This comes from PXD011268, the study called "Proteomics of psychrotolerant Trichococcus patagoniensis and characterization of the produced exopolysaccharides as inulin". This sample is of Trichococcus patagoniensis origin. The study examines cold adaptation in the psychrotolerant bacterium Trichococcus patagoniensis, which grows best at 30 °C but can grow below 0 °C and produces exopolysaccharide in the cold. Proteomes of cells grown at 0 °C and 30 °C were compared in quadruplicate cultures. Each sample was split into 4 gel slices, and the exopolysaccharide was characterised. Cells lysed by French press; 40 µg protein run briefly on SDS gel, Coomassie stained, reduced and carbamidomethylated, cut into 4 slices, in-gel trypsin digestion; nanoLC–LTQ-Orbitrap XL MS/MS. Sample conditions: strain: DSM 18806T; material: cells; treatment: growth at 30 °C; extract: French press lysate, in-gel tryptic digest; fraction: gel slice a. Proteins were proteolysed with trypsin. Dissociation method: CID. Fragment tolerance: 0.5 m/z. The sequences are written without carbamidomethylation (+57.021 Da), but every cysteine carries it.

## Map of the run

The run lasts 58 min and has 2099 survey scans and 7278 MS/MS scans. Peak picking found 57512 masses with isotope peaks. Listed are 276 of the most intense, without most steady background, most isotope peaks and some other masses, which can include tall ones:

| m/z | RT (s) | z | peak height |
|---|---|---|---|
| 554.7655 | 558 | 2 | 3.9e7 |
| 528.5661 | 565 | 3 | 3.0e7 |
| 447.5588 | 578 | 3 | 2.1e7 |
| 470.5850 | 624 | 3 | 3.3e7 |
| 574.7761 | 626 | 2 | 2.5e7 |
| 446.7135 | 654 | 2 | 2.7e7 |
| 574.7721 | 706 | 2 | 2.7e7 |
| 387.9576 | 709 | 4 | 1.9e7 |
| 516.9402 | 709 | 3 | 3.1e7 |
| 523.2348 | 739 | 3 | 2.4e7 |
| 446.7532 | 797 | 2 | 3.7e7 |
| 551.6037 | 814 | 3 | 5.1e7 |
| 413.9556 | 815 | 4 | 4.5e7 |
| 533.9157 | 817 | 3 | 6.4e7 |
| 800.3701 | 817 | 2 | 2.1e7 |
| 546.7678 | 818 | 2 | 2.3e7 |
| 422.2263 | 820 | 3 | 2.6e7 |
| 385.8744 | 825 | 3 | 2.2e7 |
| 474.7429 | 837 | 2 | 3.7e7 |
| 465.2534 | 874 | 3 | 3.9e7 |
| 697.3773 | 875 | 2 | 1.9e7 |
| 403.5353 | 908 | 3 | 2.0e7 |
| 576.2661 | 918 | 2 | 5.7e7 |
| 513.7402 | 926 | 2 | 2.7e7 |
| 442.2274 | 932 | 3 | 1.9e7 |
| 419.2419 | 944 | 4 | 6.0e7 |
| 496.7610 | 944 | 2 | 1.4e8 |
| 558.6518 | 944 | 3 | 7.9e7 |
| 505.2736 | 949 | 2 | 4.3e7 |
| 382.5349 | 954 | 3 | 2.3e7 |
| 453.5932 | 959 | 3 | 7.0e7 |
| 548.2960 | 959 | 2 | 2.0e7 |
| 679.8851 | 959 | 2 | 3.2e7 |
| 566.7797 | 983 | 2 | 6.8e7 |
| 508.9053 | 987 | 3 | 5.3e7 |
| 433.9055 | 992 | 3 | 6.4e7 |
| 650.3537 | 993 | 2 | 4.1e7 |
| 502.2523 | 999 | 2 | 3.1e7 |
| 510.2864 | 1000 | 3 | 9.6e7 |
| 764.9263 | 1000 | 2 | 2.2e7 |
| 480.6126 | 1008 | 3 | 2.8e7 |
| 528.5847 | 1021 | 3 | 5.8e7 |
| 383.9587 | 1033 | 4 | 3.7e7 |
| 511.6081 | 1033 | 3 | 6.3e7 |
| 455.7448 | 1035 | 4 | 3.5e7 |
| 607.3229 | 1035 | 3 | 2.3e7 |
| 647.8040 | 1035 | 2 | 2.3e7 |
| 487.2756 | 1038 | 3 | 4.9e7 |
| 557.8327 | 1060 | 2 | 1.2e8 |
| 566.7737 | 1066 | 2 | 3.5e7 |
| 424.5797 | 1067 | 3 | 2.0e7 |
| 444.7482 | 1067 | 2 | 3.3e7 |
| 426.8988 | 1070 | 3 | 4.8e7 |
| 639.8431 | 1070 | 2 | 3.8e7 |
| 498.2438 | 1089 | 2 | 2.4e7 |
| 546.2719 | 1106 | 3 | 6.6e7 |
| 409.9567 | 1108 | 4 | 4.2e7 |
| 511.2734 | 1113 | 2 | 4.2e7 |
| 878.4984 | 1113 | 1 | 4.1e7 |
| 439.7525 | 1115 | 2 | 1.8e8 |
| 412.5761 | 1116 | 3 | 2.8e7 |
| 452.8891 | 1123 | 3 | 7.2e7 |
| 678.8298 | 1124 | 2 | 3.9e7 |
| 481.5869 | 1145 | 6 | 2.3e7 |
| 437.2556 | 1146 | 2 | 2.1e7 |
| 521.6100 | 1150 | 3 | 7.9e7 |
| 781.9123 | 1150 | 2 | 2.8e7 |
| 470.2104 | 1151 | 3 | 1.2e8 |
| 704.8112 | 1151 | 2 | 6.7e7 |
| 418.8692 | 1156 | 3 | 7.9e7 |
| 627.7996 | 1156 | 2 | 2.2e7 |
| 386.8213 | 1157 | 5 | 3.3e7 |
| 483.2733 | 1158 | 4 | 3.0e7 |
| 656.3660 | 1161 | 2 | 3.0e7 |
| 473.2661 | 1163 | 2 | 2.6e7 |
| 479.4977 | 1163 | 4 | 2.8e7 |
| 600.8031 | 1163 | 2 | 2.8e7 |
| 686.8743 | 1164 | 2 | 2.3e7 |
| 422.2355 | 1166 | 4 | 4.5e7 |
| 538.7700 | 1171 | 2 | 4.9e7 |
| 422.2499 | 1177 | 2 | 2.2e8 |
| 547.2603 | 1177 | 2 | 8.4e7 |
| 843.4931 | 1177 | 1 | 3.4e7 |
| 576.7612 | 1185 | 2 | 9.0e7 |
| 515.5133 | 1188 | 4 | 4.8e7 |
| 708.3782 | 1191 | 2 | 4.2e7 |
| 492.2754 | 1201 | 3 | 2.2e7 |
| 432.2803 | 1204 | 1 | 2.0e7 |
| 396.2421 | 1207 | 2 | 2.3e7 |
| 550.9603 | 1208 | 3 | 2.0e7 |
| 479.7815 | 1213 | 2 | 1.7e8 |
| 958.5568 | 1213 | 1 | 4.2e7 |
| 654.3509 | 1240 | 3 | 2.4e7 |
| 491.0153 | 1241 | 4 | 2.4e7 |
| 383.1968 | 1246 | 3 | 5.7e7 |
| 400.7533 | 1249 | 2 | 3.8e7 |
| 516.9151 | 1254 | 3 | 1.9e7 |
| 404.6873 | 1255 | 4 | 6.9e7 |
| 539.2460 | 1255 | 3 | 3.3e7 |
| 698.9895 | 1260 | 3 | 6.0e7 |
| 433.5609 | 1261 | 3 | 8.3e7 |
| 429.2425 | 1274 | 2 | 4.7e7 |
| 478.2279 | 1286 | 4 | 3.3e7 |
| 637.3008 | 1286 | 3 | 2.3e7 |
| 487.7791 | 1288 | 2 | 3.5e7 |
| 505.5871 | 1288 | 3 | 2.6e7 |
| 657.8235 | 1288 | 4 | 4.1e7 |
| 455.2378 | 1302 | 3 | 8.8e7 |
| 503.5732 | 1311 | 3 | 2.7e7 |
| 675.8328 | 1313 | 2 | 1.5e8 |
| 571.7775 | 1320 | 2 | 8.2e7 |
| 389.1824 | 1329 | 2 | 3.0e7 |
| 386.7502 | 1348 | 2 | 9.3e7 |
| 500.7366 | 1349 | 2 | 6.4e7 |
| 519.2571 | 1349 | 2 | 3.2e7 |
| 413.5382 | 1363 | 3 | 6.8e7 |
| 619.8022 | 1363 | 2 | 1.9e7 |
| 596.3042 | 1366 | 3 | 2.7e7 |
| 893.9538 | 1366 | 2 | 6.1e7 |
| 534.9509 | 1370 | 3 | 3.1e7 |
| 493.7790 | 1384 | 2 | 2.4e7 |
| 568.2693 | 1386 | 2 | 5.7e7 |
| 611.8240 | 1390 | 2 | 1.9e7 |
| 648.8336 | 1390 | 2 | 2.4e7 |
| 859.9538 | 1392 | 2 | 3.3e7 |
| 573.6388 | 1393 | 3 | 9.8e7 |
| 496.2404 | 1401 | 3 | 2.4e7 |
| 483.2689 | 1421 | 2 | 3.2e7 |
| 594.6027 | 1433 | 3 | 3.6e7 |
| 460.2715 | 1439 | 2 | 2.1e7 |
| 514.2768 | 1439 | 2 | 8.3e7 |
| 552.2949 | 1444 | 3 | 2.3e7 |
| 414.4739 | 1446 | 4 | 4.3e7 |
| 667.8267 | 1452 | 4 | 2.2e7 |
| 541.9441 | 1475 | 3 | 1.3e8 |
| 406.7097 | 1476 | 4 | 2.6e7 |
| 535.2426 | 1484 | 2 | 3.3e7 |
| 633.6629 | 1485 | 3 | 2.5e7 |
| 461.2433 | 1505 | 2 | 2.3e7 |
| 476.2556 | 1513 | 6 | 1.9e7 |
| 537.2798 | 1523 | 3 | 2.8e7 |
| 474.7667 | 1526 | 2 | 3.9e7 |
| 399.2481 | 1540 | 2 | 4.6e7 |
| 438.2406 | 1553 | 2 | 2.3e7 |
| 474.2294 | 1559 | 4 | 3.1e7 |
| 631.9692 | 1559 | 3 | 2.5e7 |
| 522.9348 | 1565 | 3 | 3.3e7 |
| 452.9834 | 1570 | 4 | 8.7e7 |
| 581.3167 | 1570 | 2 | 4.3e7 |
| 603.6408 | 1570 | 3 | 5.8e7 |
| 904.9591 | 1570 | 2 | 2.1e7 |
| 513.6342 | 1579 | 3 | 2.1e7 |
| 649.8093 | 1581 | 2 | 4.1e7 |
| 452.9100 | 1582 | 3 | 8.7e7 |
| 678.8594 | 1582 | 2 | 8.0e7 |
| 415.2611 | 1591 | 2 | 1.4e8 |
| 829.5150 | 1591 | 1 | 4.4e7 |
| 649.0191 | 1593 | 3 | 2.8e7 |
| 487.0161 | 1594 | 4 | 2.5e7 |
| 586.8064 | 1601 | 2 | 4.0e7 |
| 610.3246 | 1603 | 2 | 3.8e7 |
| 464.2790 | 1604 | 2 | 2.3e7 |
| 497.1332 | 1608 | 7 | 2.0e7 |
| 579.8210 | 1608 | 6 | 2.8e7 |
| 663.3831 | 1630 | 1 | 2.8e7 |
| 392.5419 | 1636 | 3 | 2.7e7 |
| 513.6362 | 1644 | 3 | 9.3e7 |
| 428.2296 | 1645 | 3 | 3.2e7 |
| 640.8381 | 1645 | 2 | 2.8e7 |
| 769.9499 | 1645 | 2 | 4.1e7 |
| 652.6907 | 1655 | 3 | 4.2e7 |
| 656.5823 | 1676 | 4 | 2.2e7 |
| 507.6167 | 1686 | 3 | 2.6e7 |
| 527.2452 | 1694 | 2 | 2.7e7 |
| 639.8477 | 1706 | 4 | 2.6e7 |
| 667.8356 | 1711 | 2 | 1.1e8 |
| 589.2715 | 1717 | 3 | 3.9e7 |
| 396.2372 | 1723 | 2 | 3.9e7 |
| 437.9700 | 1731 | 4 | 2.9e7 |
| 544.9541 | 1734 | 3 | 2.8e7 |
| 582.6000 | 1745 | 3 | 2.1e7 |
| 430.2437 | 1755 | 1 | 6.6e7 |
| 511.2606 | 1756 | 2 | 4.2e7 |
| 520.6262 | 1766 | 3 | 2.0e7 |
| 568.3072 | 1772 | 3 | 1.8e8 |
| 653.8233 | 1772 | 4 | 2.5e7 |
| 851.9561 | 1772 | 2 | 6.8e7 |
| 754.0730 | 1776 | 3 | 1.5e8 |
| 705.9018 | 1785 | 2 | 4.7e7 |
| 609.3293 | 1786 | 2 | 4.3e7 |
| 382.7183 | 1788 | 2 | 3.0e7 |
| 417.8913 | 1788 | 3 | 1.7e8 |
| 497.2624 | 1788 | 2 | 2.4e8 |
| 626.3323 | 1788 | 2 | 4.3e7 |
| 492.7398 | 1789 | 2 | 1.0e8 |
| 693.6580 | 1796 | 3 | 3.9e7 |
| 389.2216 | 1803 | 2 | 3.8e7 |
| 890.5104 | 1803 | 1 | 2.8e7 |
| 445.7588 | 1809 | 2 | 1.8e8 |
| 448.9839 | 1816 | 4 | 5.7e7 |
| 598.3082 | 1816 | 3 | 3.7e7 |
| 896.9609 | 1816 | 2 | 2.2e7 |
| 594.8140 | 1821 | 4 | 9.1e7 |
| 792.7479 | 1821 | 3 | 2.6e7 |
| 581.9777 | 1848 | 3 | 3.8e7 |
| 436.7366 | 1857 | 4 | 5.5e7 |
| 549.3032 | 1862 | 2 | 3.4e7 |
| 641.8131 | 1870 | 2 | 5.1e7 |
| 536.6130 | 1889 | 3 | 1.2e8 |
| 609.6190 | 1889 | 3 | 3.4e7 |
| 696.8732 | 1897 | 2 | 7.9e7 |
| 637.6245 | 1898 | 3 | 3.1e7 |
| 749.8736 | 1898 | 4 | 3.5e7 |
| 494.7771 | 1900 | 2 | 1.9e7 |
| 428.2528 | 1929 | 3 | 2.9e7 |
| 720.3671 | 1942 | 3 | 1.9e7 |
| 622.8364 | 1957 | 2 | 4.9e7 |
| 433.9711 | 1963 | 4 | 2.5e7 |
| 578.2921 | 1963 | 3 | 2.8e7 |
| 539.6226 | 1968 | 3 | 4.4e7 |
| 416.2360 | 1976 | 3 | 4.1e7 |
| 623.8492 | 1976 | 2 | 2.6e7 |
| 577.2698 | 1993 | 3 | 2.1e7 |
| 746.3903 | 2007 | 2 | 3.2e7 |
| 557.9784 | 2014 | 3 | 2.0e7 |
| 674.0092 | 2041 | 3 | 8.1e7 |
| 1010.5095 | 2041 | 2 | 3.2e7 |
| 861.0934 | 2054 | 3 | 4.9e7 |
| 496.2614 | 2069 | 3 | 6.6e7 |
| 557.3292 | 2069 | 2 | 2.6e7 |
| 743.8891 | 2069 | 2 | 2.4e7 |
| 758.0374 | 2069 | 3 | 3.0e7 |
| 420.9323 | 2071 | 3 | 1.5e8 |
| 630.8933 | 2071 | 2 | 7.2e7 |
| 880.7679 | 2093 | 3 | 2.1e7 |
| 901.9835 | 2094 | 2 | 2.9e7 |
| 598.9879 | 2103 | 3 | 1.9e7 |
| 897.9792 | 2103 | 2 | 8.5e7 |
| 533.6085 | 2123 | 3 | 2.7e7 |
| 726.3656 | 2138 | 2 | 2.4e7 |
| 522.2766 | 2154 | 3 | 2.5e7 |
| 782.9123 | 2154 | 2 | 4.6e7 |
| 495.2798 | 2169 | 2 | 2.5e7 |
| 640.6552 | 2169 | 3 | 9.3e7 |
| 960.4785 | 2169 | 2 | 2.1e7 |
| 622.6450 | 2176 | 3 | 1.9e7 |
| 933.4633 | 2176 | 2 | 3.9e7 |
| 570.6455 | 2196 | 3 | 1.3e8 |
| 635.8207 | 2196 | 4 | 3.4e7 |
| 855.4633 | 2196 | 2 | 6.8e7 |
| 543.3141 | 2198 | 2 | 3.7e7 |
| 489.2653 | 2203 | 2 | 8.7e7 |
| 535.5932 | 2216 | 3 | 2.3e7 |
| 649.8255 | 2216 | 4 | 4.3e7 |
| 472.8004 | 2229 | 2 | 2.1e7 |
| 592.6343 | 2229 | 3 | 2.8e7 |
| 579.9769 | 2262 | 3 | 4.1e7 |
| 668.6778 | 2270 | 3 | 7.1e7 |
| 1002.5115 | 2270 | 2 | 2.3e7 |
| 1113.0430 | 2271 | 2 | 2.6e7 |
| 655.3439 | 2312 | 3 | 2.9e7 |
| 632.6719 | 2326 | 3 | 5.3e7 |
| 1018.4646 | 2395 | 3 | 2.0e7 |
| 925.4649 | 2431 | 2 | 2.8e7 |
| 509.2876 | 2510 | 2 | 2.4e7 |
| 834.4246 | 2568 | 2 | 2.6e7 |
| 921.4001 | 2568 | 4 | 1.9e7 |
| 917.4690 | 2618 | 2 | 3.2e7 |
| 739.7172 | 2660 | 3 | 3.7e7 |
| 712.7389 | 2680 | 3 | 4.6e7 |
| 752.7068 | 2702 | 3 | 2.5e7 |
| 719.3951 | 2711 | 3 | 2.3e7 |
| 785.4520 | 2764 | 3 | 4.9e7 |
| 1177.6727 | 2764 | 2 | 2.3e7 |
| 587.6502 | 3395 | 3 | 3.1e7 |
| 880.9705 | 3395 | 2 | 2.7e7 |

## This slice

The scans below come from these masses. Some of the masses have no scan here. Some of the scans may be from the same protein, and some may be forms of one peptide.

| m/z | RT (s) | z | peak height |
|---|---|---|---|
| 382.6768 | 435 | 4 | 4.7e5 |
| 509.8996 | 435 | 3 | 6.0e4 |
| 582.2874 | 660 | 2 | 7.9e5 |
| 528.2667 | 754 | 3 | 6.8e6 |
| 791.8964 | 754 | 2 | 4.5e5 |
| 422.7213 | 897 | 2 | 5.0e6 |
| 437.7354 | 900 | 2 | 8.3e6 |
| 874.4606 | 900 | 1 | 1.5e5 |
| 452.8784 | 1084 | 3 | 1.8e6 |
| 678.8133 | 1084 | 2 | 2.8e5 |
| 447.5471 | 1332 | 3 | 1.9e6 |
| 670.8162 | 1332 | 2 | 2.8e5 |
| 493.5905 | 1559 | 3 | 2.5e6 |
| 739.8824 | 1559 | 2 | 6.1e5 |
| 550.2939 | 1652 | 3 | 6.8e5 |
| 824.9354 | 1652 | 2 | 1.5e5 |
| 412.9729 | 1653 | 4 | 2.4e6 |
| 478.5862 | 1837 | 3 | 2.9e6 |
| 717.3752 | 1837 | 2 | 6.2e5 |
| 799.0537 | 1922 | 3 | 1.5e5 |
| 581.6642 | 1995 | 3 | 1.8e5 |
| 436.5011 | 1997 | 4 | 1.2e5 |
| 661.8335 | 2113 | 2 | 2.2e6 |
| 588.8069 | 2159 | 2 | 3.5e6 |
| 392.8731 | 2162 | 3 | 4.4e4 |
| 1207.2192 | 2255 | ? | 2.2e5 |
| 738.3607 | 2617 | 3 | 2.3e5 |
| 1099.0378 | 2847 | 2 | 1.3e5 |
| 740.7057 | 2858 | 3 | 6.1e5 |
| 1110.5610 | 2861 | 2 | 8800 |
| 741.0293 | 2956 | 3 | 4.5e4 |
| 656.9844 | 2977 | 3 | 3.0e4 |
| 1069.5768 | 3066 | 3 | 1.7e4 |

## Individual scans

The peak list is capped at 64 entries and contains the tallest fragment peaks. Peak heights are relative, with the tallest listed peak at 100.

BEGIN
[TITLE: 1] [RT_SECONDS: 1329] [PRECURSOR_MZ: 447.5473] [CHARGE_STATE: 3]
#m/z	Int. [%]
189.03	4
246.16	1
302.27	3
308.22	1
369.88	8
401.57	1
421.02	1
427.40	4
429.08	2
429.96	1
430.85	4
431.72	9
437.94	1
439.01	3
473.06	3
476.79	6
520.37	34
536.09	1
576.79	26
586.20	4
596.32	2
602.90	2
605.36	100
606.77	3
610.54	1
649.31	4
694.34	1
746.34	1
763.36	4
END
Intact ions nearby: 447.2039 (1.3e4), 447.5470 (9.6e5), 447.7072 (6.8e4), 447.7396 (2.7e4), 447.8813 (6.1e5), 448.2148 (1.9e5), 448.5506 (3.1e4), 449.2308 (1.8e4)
Putative IDs: {"MGISVDYDRER": "99%"}
Matched peaks: 189.03 is b2, 369.88 is y5 2+, 427.40 is y6 2+, 476.79 is y7 2+, 520.37 is y8 2+, 576.79 is y9 2+, 605.36 is y10 2+

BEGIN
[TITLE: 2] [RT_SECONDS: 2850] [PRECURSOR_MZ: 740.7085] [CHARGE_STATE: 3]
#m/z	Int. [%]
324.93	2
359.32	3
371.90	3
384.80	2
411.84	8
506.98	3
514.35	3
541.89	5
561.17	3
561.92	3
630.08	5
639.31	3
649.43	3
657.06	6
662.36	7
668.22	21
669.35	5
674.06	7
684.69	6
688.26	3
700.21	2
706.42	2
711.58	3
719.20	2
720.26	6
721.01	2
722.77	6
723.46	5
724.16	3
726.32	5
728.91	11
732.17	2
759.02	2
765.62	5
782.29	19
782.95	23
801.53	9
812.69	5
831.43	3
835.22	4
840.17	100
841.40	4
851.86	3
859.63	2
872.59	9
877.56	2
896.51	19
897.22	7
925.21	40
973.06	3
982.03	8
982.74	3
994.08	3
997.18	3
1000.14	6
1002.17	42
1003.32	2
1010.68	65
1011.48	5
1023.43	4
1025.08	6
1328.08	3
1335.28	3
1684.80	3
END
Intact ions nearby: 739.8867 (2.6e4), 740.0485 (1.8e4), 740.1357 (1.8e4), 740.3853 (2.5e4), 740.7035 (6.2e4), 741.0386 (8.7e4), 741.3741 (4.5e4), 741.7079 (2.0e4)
Putative IDs: {"SLGNGIDPMDVVEKYGADALR": "99%"}
Matched peaks: 359.32 is y3, 639.31 is b7-H2O, 668.22 is y12 2+ or y19-H2O 3+, 782.29 is y14 2+, 840.17 is y15 2+, 896.51 is y16 2+, 925.21 is y17 2+, 982.03 is y18 2+, 1010.68 is y19 2+, 1023.43 is b20 2+

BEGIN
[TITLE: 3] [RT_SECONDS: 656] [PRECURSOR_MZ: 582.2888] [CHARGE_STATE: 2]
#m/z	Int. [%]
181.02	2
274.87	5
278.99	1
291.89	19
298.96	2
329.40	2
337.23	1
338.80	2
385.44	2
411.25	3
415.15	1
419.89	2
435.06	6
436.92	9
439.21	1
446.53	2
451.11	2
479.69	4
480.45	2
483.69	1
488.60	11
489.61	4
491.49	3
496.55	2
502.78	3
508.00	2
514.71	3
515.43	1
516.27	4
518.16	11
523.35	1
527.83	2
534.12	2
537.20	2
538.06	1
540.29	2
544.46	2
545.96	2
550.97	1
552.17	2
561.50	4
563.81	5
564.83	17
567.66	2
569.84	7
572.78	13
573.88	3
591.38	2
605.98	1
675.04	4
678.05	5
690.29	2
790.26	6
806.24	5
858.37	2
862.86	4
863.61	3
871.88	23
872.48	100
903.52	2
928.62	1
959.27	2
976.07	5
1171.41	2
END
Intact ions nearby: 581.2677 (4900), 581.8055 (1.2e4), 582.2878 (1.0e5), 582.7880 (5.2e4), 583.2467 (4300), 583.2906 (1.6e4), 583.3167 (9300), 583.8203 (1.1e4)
Putative IDs: {"YQPQQVESGK": "60%", "other": "40%"}
Matched peaks: 291.89 is b2, 436.92 is y8 2+, 572.78 is precursor-H2O 2+, 872.48 is y8

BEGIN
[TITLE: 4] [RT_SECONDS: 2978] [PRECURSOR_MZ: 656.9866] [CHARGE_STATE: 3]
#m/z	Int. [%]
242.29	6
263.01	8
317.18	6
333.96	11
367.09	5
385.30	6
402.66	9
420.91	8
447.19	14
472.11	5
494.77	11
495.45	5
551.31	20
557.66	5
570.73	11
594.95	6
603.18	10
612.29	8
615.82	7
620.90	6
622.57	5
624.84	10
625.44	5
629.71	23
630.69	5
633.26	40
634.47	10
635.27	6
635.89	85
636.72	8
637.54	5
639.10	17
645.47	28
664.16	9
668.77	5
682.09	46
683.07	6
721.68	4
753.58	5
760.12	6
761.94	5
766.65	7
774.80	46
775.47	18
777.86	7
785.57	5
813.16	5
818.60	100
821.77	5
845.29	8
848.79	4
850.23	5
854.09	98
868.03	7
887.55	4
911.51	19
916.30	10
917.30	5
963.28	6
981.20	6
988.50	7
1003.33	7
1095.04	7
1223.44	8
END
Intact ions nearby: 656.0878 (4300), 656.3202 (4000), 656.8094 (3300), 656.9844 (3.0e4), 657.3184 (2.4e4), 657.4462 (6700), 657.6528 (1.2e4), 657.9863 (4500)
Putative IDs: {"M[+15.9949]DASWNFINKIWNASR": "99%"}
Matched peaks: 263.01 is b2, 333.96 is b3, 447.19 is y4, 494.77 is y8 2+, 551.31 is y9 2+, 603.18 is b10-H2O 2+, 612.29 is b10 2+, 615.82 is y10-H2O 2+, 624.84 is y10 2+, 633.26 is y5, 668.77 is b11 2+, 682.09 is y11 2+, 761.94 is b12 2+, 774.80 is y12 2+, 818.60 is y13 2+, 850.23 is b7-H2O, 854.09 is y14 2+, 911.51 is y15 2+, 988.50 is y8, 1223.44 is b10

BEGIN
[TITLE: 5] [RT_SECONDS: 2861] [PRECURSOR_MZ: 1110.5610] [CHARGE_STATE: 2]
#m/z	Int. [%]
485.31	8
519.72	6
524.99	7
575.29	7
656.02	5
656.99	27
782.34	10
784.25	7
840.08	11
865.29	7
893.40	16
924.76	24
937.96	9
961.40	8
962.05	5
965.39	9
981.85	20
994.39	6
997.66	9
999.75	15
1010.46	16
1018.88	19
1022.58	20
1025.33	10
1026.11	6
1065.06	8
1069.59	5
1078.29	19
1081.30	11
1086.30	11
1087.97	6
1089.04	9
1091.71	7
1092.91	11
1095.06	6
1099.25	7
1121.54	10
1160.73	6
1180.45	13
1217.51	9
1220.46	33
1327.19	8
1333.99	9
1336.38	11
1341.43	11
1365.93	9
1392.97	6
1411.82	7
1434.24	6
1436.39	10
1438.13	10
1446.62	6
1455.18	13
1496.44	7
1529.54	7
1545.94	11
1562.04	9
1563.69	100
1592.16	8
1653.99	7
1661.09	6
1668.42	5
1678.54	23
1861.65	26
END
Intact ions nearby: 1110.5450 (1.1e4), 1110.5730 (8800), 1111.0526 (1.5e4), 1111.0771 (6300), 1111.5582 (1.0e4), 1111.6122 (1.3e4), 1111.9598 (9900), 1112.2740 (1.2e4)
Same neutral mass as scan 2, at another charge and at about the same time. The peaks in common include scan 2's y14 2+, y15 2+, y17 2+, y18 2+ and y19 2+.
Putative IDs: {"SLGNGIDPMDVVEKYGADALR": "99%"}
Matched peaks: 524.99 is b6-NH3, 656.99 is b7, 782.34 is y14 2+, 840.08 is y15 2+, 893.40 is y8, 924.76 is y17 2+, 981.85 is y18 2+, 1010.46 is y19 2+, 1022.58 is y9, 1081.30 is b11-H2O, 1099.25 is b11, 1121.54 is y10, 1180.45 is b12-H2O, 1220.46 is y11, 1563.69 is y14, 1678.54 is y15, 1861.65 is b18

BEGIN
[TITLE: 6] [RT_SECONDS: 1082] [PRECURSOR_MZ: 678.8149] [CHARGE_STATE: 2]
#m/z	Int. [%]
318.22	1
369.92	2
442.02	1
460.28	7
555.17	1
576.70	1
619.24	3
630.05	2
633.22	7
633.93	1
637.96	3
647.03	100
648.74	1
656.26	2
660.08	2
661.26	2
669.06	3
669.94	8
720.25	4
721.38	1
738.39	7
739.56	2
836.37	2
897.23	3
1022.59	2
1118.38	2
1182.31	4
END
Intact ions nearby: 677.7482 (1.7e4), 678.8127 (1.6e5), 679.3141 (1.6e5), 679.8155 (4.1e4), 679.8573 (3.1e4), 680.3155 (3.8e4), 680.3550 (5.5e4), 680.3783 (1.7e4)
Putative IDs: {"M[+15.9949]GISVDYDRER": "99%"}
Matched peaks: 460.28 is y3, 619.24 is b6, 669.94 is precursor-H2O 2+, 720.25 is y5-H2O, 738.39 is y5, 739.56 is y5 M+1, 897.23 is b8, 1182.31 is b10

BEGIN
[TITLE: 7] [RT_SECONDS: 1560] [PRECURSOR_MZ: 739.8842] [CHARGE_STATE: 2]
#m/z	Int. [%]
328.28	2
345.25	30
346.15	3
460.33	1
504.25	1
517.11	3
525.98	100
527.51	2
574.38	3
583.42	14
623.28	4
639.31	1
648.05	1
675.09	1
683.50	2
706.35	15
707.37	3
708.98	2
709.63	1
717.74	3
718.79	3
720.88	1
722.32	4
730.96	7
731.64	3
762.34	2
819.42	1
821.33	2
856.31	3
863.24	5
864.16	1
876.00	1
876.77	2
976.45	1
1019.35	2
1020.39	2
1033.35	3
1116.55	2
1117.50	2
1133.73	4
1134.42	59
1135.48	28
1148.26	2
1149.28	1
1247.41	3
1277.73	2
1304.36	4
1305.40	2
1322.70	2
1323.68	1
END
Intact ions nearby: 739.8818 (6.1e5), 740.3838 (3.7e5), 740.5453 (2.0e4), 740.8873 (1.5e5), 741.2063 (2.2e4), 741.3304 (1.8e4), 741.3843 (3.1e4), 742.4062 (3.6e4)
Putative IDs: {"LAEDGLTRYDLGR": "99%"}
Matched peaks: 345.25 is y3, 525.98 is y9 2+, 574.38 is y10-H2O 2+, 583.42 is y10 2+, 623.28 is y5, 730.96 is precursor-H2O 2+, 856.31 is b8, 863.24 is y7-NH3, 864.16 is y7-NH3 M+1, 1033.35 is y9-NH3, 1116.55 is b10-H2O, 1134.42 is b10, 1135.48 is b10 M+1, 1247.41 is b11, 1304.36 is b12, 1305.40 is b12 M+1

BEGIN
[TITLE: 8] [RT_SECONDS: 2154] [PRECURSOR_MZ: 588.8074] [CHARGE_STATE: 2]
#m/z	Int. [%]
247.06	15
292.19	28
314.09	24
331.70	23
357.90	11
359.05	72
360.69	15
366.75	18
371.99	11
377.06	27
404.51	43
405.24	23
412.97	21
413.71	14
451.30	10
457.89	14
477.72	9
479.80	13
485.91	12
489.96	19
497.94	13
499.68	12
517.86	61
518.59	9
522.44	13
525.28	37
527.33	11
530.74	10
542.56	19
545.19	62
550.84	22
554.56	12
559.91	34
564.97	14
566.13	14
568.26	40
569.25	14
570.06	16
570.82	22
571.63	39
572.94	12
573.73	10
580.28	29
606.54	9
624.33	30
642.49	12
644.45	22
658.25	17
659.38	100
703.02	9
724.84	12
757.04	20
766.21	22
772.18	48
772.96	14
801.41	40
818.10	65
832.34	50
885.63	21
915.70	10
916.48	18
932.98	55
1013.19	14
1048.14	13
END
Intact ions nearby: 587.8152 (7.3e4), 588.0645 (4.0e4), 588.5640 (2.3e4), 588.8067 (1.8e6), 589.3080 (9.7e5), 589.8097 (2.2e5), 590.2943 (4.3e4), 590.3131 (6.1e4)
Putative IDs: {"GAYIINWDPK": "99%"}
Matched peaks: 292.19 is b3, 359.05 is y3, 377.06 is a4, 405.24 is b4, 545.19 is y4, 659.38 is y5, 772.18 is y6, 818.10 is b7

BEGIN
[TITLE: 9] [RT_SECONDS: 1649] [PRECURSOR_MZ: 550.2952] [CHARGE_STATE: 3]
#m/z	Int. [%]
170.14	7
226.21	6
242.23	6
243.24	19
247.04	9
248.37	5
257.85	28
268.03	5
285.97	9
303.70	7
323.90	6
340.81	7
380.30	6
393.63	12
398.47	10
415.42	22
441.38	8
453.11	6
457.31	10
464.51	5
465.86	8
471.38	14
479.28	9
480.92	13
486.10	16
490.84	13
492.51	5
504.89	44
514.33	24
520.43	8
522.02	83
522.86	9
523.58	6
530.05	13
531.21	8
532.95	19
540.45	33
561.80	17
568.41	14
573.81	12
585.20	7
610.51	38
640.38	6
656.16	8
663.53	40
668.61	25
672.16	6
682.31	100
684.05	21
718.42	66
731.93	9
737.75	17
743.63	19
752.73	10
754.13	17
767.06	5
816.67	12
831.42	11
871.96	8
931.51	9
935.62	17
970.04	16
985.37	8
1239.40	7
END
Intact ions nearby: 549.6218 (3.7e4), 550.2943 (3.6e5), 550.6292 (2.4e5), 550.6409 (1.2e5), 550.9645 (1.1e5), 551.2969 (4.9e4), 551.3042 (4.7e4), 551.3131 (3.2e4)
Putative IDs: {"WVEAGLFKPSGDKSK": "99%"}
Matched peaks: 415.42 is b3 or y8-NH3 2+, 457.31 is b8-H2O 2+, 486.10 is b4, 682.31 is y13 2+, 718.42 is y7, 731.93 is y14 2+, 931.51 is b8

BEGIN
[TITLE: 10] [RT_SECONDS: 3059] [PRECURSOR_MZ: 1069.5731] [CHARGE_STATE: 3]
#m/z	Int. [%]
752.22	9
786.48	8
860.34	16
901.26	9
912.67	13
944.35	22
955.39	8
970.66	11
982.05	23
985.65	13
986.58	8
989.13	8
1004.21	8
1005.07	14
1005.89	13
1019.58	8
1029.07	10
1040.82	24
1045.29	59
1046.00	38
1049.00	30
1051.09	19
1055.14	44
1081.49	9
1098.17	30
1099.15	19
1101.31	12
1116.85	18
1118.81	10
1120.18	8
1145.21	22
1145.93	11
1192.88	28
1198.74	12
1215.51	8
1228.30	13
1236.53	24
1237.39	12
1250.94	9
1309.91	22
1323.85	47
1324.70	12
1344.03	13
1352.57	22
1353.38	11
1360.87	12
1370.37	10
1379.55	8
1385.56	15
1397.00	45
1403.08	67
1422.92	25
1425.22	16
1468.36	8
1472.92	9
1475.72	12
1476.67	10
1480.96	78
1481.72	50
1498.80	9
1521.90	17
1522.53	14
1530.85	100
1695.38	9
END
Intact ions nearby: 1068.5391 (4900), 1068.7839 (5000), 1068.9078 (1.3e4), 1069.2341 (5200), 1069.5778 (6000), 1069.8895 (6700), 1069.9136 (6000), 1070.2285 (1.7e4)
Putative IDs: {"TVTLPLVNREIPVIADDYVEM[+15.9949]DFGTGVVK": "90%"}
Matched peaks: 1046.00 is b19-H2O 2+, 1055.14 is b19 2+, 1081.49 is y10-NH3, 1236.53 is b11, 1237.39 is b11 M+1, 1250.94 is b22 2+, 1323.85 is b23 2+, 1352.57 is b24 2+, 1397.00 is y25 2+, 1403.08 is b25 2+, 1422.92 is b26-H2O 2+, 1475.72 is y13, 1476.67 is y13 M+1, 1480.96 is b27 2+, 1521.90 is b28-H2O 2+, 1530.85 is b28 2+

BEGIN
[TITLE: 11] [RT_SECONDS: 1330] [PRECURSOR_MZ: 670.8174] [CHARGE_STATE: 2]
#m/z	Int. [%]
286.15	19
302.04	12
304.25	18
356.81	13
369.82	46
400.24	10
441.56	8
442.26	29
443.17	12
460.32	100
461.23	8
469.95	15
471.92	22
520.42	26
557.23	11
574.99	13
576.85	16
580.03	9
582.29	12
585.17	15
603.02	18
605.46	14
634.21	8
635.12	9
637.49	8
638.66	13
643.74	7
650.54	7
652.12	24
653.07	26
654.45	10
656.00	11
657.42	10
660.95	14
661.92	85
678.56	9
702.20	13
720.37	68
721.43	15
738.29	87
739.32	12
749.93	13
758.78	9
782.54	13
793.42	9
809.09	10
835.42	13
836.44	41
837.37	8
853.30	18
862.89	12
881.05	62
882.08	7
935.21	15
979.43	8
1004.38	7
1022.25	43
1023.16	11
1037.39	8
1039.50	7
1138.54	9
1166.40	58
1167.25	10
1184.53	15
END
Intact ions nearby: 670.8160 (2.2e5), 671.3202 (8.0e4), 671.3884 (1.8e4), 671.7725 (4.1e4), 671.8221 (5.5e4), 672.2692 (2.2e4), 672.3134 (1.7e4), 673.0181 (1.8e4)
The same neutral mass as scan 1, at another charge and at about the same time. Recurring here: scan 1's y5 2+, y8 2+, y9 2+ and y10 2+.
Putative IDs: {"MGISVDYDRER": "99%"}
Matched peaks: 286.15 is y2-H2O, 302.04 is b3, 304.25 is y2, 369.82 is y5 2+, 442.26 is y3-H2O, 460.32 is y3, 461.23 is y3 M+1, 520.42 is y8 2+, 557.23 is y4-H2O, 576.85 is y9 2+, 585.17 is b6-H2O, 603.02 is b6, 605.46 is y10 2+, 661.92 is precursor-H2O 2+, 738.29 is y5, 739.32 is y5 M+1, 853.30 is y6, 1037.39 is b9, 1039.50 is y8, 1166.40 is b10, 1167.25 is b10 M+1

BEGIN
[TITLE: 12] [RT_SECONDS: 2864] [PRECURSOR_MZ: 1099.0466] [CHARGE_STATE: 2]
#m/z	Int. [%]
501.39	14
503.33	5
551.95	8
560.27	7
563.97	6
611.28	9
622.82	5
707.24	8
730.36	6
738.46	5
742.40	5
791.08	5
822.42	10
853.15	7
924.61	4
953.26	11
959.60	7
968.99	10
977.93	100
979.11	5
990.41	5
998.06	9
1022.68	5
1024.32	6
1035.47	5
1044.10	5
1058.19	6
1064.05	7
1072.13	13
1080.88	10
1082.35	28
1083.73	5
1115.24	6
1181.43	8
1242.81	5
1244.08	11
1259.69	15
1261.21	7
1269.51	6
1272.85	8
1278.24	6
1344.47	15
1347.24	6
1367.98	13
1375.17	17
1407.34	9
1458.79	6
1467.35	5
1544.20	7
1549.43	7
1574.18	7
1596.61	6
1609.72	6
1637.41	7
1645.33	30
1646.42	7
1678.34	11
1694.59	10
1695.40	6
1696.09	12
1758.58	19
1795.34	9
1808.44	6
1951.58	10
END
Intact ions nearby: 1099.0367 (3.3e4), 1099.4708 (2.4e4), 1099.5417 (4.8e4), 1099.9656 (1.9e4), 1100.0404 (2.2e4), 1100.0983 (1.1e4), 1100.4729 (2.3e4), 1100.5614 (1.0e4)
Putative IDs: {"EIPVIADDYVEMDFGTGVVK": "99%"}
Matched peaks: 503.33 is y5, 551.95 is b5, 560.27 is y6, 707.24 is y7, 730.36 is y13 2+, 822.42 is y8, 853.15 is b8, 953.26 is y9, 968.99 is y18-H2O 2+, 977.93 is y18 2+, 998.06 is b9-H2O, 1082.35 is y10, 1115.24 is b10, 1181.43 is y11, 1344.47 is y12, 1375.17 is b12, 1637.41 is b14, 1645.33 is y15, 1646.42 is y15 M+1, 1694.59 is b15, 1695.40 is b15 M+1, 1758.58 is y16, 1795.34 is b16, 1951.58 is b18

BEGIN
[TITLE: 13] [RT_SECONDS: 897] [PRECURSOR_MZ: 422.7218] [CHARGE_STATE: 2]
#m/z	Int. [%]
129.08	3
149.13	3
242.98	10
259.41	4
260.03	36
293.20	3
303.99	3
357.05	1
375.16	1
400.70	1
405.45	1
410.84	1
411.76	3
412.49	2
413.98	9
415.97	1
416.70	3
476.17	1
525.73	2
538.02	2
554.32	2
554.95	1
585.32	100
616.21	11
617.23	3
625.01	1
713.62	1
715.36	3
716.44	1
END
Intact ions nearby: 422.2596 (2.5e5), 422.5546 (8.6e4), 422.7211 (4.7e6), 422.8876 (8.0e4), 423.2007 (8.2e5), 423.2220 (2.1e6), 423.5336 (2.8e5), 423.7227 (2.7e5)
Putative IDs: {"MQPLAER": "75%", "other": "25%"}
Matched peaks: 242.98 is b2-NH3, 260.03 is b2, 293.20 is y5 2+, 303.99 is y2, 375.16 is y3, 413.98 is precursor-H2O 2+, 585.32 is y5

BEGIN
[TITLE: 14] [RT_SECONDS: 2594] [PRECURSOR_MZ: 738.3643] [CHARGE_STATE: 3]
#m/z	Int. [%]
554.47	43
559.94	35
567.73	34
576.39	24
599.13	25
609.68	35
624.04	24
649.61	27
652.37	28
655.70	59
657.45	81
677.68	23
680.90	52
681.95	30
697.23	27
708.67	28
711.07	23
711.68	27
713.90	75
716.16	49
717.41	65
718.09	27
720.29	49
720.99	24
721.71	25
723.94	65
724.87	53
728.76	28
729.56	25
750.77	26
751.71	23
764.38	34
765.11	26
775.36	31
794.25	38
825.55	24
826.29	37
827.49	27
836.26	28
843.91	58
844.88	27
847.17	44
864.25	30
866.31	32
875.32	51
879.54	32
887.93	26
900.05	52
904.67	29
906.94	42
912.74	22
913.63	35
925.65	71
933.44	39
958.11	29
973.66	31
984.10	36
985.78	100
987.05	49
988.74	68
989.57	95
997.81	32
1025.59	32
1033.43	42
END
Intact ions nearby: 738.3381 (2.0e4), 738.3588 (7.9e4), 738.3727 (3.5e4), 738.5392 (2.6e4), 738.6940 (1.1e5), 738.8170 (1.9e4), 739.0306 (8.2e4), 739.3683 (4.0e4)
Putative IDs: {"EIPVIADDYVEM[+15.9949]DFGTGVVK": "90%"}
Matched peaks: 680.90 is y12 2+, 887.93 is y16 2+

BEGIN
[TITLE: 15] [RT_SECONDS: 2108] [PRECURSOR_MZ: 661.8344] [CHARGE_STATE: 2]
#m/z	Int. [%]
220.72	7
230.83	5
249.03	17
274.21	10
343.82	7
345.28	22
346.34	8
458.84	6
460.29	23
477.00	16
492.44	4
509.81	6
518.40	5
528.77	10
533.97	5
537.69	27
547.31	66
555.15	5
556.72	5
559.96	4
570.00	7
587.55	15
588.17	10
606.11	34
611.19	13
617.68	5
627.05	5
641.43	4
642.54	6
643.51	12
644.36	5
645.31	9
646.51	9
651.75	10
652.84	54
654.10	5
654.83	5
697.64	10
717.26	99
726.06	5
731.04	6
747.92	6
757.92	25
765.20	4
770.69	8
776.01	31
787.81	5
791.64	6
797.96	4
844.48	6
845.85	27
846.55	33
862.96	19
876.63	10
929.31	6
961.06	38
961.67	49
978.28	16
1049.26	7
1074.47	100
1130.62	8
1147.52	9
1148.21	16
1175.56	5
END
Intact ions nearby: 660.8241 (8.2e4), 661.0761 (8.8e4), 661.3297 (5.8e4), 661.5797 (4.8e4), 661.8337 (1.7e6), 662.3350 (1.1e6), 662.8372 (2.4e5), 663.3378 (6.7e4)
Putative IDs: {"FTLDEGLSDAVR": "99%"}
Matched peaks: 249.03 is b2, 274.21 is y2, 345.28 is y3, 460.29 is y4, 477.00 is b4, 528.77 is y10-H2O 2+, 537.69 is y10 2+, 547.31 is y5, 588.17 is b5-H2O or y11 2+, 606.11 is b5, 645.31 is b6-H2O, 652.84 is precursor-H2O 2+, 717.26 is y7, 776.01 is b7, 846.55 is y8, 961.67 is y9, 978.28 is b9, 1049.26 is b10, 1074.47 is y10, 1130.62 is b11-H2O, 1148.21 is b11, 1175.56 is y11

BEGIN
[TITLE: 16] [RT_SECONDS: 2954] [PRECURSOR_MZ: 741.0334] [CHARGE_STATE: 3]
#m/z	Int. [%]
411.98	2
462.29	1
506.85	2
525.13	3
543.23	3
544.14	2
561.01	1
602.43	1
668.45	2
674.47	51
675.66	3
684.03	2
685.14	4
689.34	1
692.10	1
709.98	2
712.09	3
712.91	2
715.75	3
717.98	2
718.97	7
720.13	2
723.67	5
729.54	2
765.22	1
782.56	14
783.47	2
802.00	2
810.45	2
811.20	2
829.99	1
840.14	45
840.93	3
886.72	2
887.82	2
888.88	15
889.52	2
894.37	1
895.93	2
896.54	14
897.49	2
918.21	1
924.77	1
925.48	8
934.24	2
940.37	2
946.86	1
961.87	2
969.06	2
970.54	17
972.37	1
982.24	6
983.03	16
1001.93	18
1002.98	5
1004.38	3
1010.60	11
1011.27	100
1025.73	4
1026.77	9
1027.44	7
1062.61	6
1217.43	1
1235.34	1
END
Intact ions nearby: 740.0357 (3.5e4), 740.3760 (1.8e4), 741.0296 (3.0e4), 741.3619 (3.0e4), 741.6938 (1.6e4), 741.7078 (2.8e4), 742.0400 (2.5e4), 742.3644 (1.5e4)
Compared with scan 2, the neutral mass is about 0.97 Da heavier. The peaks in common include scan 2's y14 2+, y15 2+ and y16 2+.
Putative IDs: {"SLGN[+0.9840]GIDPMDVVEKYGADALR": "85%", "other": "15%"}
Matched peaks: 543.23 is b6, 544.14 is b6 M+1, 674.47 is y19 3+, 782.56 is y14 2+, 810.45 is b15 2+, 840.14 is y15 2+, 896.54 is y16 2+, 1001.93 is y19-H2O 2+, 1011.27 is y19 2+

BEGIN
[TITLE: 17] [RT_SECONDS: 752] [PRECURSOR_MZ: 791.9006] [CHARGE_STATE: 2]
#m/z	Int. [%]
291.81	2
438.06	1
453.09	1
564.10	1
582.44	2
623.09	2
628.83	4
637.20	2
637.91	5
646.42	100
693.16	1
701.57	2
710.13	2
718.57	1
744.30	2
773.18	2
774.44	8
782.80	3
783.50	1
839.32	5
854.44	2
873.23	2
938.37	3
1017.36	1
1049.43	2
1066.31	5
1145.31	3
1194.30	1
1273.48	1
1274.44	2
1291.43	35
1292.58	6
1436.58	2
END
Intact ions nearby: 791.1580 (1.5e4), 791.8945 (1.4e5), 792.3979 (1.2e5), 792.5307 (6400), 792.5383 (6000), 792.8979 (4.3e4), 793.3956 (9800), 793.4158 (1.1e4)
Putative IDs: {"YQPQQVESGKYQK": "99%"}
Matched peaks: 438.06 is y3, 646.42 is y11 2+, 744.30 is b6, 782.80 is precursor-H2O 2+, 839.32 is y7, 873.23 is b7, 938.37 is y8, 1017.36 is b9, 1066.31 is y9, 1145.31 is b10, 1274.44 is y11-NH3, 1291.43 is y11, 1292.58 is y11 M+1, 1436.58 is b12

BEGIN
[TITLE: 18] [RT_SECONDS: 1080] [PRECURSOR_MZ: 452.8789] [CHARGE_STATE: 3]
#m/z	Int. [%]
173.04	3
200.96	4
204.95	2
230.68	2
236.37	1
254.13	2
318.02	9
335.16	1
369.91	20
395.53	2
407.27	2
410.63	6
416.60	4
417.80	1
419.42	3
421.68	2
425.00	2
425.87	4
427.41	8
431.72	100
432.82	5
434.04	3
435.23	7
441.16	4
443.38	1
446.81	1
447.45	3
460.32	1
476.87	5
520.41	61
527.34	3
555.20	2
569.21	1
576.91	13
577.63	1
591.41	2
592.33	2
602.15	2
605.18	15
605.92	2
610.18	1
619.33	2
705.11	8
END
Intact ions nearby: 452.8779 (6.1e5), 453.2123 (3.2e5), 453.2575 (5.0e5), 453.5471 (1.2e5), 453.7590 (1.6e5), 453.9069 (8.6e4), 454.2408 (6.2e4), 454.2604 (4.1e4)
Compared with scan 11, this peptide measures about 15.99 Da heavier. Shared peaks include scan 11's y5 2+, y8 2+, y9 2+ and y10 2+. Shifted by that mass: scan 11's b3 to 318.02, b6 to 619.33.
Putative IDs: {"M[+15.9949]GISVDYDRER": "99%"}
Matched peaks: 204.95 is b2, 230.68 is y3 2+, 318.02 is b3, 369.91 is y5 2+, 427.41 is y6 2+, 476.87 is y7 2+, 520.41 is y8 2+, 527.34 is b9 2+, 576.91 is y9 2+, 605.18 is y10 2+, 619.33 is b6

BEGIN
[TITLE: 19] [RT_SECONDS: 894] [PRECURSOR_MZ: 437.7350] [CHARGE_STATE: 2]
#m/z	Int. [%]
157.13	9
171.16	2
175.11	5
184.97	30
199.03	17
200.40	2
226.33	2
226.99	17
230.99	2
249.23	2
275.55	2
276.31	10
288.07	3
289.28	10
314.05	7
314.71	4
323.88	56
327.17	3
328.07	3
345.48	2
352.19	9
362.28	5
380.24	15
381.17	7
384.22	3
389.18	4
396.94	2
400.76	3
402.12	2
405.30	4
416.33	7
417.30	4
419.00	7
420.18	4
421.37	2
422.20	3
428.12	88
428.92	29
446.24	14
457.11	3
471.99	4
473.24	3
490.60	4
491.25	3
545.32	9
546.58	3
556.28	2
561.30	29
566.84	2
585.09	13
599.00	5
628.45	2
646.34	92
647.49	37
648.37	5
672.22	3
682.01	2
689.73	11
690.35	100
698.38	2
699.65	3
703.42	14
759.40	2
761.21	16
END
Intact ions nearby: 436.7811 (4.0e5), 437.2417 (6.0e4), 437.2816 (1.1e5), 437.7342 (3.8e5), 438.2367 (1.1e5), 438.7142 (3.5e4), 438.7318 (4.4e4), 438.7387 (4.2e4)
Putative IDs: {"LAEDGLTR": "99%"}
Matched peaks: 157.13 is a2 or y1-H2O, 175.11 is y1, 184.97 is b2, 276.31 is y2, 314.05 is b3, 389.18 is y3, 446.24 is y4, 561.30 is y5, 690.35 is y6, 761.21 is y7

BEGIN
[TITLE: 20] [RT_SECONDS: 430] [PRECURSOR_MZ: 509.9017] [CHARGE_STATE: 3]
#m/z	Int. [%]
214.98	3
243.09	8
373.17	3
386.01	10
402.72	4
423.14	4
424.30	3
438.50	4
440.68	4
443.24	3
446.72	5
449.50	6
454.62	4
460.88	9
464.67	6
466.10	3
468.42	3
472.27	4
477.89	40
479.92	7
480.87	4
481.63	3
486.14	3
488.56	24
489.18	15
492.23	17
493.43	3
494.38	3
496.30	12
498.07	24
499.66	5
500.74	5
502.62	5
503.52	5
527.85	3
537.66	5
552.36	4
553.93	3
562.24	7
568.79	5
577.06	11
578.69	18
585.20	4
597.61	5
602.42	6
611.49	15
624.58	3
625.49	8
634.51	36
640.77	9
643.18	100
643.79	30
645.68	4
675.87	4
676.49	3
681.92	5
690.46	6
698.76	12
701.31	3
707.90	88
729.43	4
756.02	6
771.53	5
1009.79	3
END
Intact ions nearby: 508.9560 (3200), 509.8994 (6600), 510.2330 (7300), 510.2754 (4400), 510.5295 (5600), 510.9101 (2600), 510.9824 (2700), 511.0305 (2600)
Putative IDs: {"IEEM[+15.9949]THSVGHSER": "99%"}
Matched peaks: 243.09 is b2, 373.17 is y3-H2O, 386.01 is y7 2+, 496.30 is y9-H2O 2+, 578.69 is y10 2+, 585.20 is y5, 634.51 is y11-H2O 2+, 643.18 is y11 2+, 698.76 is y12-H2O 2+, 707.90 is y12 2+

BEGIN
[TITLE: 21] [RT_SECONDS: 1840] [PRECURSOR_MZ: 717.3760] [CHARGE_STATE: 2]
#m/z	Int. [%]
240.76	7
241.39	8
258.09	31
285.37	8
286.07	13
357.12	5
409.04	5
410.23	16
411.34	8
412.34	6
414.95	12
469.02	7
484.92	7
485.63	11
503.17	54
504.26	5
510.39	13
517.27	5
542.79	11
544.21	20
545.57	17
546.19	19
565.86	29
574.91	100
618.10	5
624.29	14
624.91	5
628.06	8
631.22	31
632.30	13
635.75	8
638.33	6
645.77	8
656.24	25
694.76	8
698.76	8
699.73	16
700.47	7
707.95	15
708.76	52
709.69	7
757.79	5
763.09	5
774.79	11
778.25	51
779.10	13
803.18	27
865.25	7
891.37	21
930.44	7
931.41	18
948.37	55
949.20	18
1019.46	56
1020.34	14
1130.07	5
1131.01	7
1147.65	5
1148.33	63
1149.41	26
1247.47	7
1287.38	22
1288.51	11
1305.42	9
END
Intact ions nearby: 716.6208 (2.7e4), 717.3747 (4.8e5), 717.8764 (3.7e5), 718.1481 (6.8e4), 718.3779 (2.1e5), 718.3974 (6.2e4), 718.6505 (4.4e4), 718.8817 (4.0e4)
Relative to scan 9, this peptide measures about 215.13 Da lighter. Recurring here: that scan's b8. Moved by the same mass, divided by the ion's charge: that scan's y7 to 503.17 (y5 here), y13 2+ to 574.91 (y11 2+ here), y14 2+ to 624.29 (y12 2+ here).
Putative IDs: {"WVEAGLFKPSGDK": "99%"}
Matched peaks: 258.09 is a2, 286.07 is b2, 414.95 is b3, 503.17 is y5, 504.26 is y5 M+1, 510.39 is y10 2+, 565.86 is y11-H2O 2+, 574.91 is y11 2+, 624.29 is y12 2+, 631.22 is y6, 632.30 is y6 M+1, 638.33 is b6-H2O, 656.24 is b6, 778.25 is y7, 779.10 is y7 M+1, 803.18 is b7, 891.37 is y8, 930.44 is y9-H2O, 931.41 is b8, 948.37 is y9, 949.20 is y9 M+1, 1019.46 is y10, 1020.34 is y10 M+1, 1148.33 is y11, 1149.41 is y11 M+1, 1247.47 is y12, 1287.38 is b12, 1288.51 is b12 M+1

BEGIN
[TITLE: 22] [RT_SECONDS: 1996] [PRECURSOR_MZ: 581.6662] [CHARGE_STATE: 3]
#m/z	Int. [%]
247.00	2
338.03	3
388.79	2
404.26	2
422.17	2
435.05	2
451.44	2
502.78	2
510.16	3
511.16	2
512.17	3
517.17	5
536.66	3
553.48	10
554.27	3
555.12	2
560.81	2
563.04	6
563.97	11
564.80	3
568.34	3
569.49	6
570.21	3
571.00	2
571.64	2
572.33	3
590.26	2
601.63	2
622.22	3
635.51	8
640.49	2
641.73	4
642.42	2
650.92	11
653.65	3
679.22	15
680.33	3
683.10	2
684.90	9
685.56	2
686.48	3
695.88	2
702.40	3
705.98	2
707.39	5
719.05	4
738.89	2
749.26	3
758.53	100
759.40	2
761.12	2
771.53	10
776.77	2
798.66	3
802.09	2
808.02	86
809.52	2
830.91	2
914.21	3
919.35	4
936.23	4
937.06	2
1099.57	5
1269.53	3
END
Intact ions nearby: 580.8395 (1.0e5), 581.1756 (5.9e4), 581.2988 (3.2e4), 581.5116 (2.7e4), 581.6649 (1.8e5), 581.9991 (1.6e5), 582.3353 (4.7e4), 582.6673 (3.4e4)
Putative IDs: {"KVFVGLYEKDLIYR": "99%"}
Matched peaks: 338.03 is y2, 563.97 is y4, 564.80 is y4 M+1, 590.26 is b10 2+, 679.22 is y5, 680.33 is y5 M+1, 684.90 is y11 2+, 758.53 is y12 2+, 808.02 is y13 2+, 1099.57 is y8, 1269.53 is y10

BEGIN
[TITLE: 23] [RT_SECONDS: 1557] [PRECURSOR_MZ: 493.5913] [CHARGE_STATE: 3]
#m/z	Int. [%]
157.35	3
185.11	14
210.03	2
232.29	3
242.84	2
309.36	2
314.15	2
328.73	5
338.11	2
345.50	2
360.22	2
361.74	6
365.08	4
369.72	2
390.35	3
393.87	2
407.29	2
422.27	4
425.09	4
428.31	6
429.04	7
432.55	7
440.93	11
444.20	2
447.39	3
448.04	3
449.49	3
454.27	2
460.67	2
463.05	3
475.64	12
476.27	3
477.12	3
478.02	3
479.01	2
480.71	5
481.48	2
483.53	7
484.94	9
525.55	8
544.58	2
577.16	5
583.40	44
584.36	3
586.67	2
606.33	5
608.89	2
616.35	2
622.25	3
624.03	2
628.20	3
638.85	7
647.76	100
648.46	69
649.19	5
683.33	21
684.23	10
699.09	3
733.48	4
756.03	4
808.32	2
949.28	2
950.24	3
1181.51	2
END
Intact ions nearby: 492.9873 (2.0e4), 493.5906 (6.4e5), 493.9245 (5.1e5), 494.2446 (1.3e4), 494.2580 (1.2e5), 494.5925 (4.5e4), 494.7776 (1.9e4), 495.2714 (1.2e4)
Putative IDs: {"LAEDGLTRYDLGR": "99%"}
Matched peaks: 185.11 is b2, 232.29 is y2, 314.15 is b3, 390.35 is y6 2+, 440.93 is y7 2+, 525.55 is y9 2+, 583.40 is y10 2+, 606.33 is y5-NH3, 647.76 is y11 2+, 683.33 is y12 2+

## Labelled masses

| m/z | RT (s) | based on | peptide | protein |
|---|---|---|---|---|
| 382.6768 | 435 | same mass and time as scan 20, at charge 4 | IEEM[+15.9949]THSVGHSER | valS |
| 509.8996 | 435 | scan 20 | IEEM[+15.9949]THSVGHSER | valS |
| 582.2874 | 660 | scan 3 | YQPQQVESGK (uncertain) | valS, if the peptide is right |
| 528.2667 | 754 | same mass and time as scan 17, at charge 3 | YQPQQVESGKYQK | valS |
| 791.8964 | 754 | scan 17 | YQPQQVESGKYQK | valS |
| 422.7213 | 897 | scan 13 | MQPLAER (uncertain) | valS, if the peptide is right |
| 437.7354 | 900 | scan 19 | LAEDGLTR | valS |
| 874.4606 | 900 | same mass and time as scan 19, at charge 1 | LAEDGLTR | valS |
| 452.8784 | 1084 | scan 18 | M[+15.9949]GISVDYDRER | valS |
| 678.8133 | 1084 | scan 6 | M[+15.9949]GISVDYDRER | valS |
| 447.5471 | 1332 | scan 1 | MGISVDYDRER | valS |
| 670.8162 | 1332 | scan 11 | MGISVDYDRER | valS |
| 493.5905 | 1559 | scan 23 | LAEDGLTRYDLGR | valS |
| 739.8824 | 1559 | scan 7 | LAEDGLTRYDLGR | valS |
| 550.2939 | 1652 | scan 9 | WVEAGLFKPSGDKSK | valS |
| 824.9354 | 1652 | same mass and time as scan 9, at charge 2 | WVEAGLFKPSGDKSK | valS |
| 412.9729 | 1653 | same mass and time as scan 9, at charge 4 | WVEAGLFKPSGDKSK | valS |
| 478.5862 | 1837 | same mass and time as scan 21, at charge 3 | WVEAGLFKPSGDK | valS |
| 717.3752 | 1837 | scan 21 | WVEAGLFKPSGDK | valS |
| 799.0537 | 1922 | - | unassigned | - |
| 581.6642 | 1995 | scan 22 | KVFVGLYEKDLIYR | valS |
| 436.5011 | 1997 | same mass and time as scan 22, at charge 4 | KVFVGLYEKDLIYR | valS |
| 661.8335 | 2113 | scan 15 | FTLDEGLSDAVR | valS |
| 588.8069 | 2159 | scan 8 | GAYIINWDPK | valS |
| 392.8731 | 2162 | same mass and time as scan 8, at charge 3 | GAYIINWDPK | valS |
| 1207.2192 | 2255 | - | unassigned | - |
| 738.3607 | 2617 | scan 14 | EIPVIADDYVEM[+15.9949]DFGTGVVK | valS |
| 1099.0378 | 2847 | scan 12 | EIPVIADDYVEMDFGTGVVK | valS |
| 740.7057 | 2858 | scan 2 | SLGNGIDPMDVVEKYGADALR | valS |
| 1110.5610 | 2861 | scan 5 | SLGNGIDPMDVVEKYGADALR | valS |
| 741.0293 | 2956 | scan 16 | SLGN[+0.9840]GIDPMDVVEKYGADALR | valS |
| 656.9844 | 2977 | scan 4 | M[+15.9949]DASWNFINKIWNASR | valS |
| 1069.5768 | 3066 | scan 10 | TVTLPLVNREIPVIADDYVEM[+15.9949]DFGTGVVK | valS |

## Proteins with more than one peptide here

- Scans 1, 2, 4, 5, 6, 7, 8, 9, 10, 11, 12, 14, 15, 16, 17, 18, 19, 20, 21, 22 and 23: 14 peptides of Valine--tRNA ligase (valS, A0A2T5IR62). These scans cover residues 11-38, 100-112, 137-183, 248-276, 338-350, 528-548 and 568-583 of its 882 residues. Scans 3 and 13 may belong here too.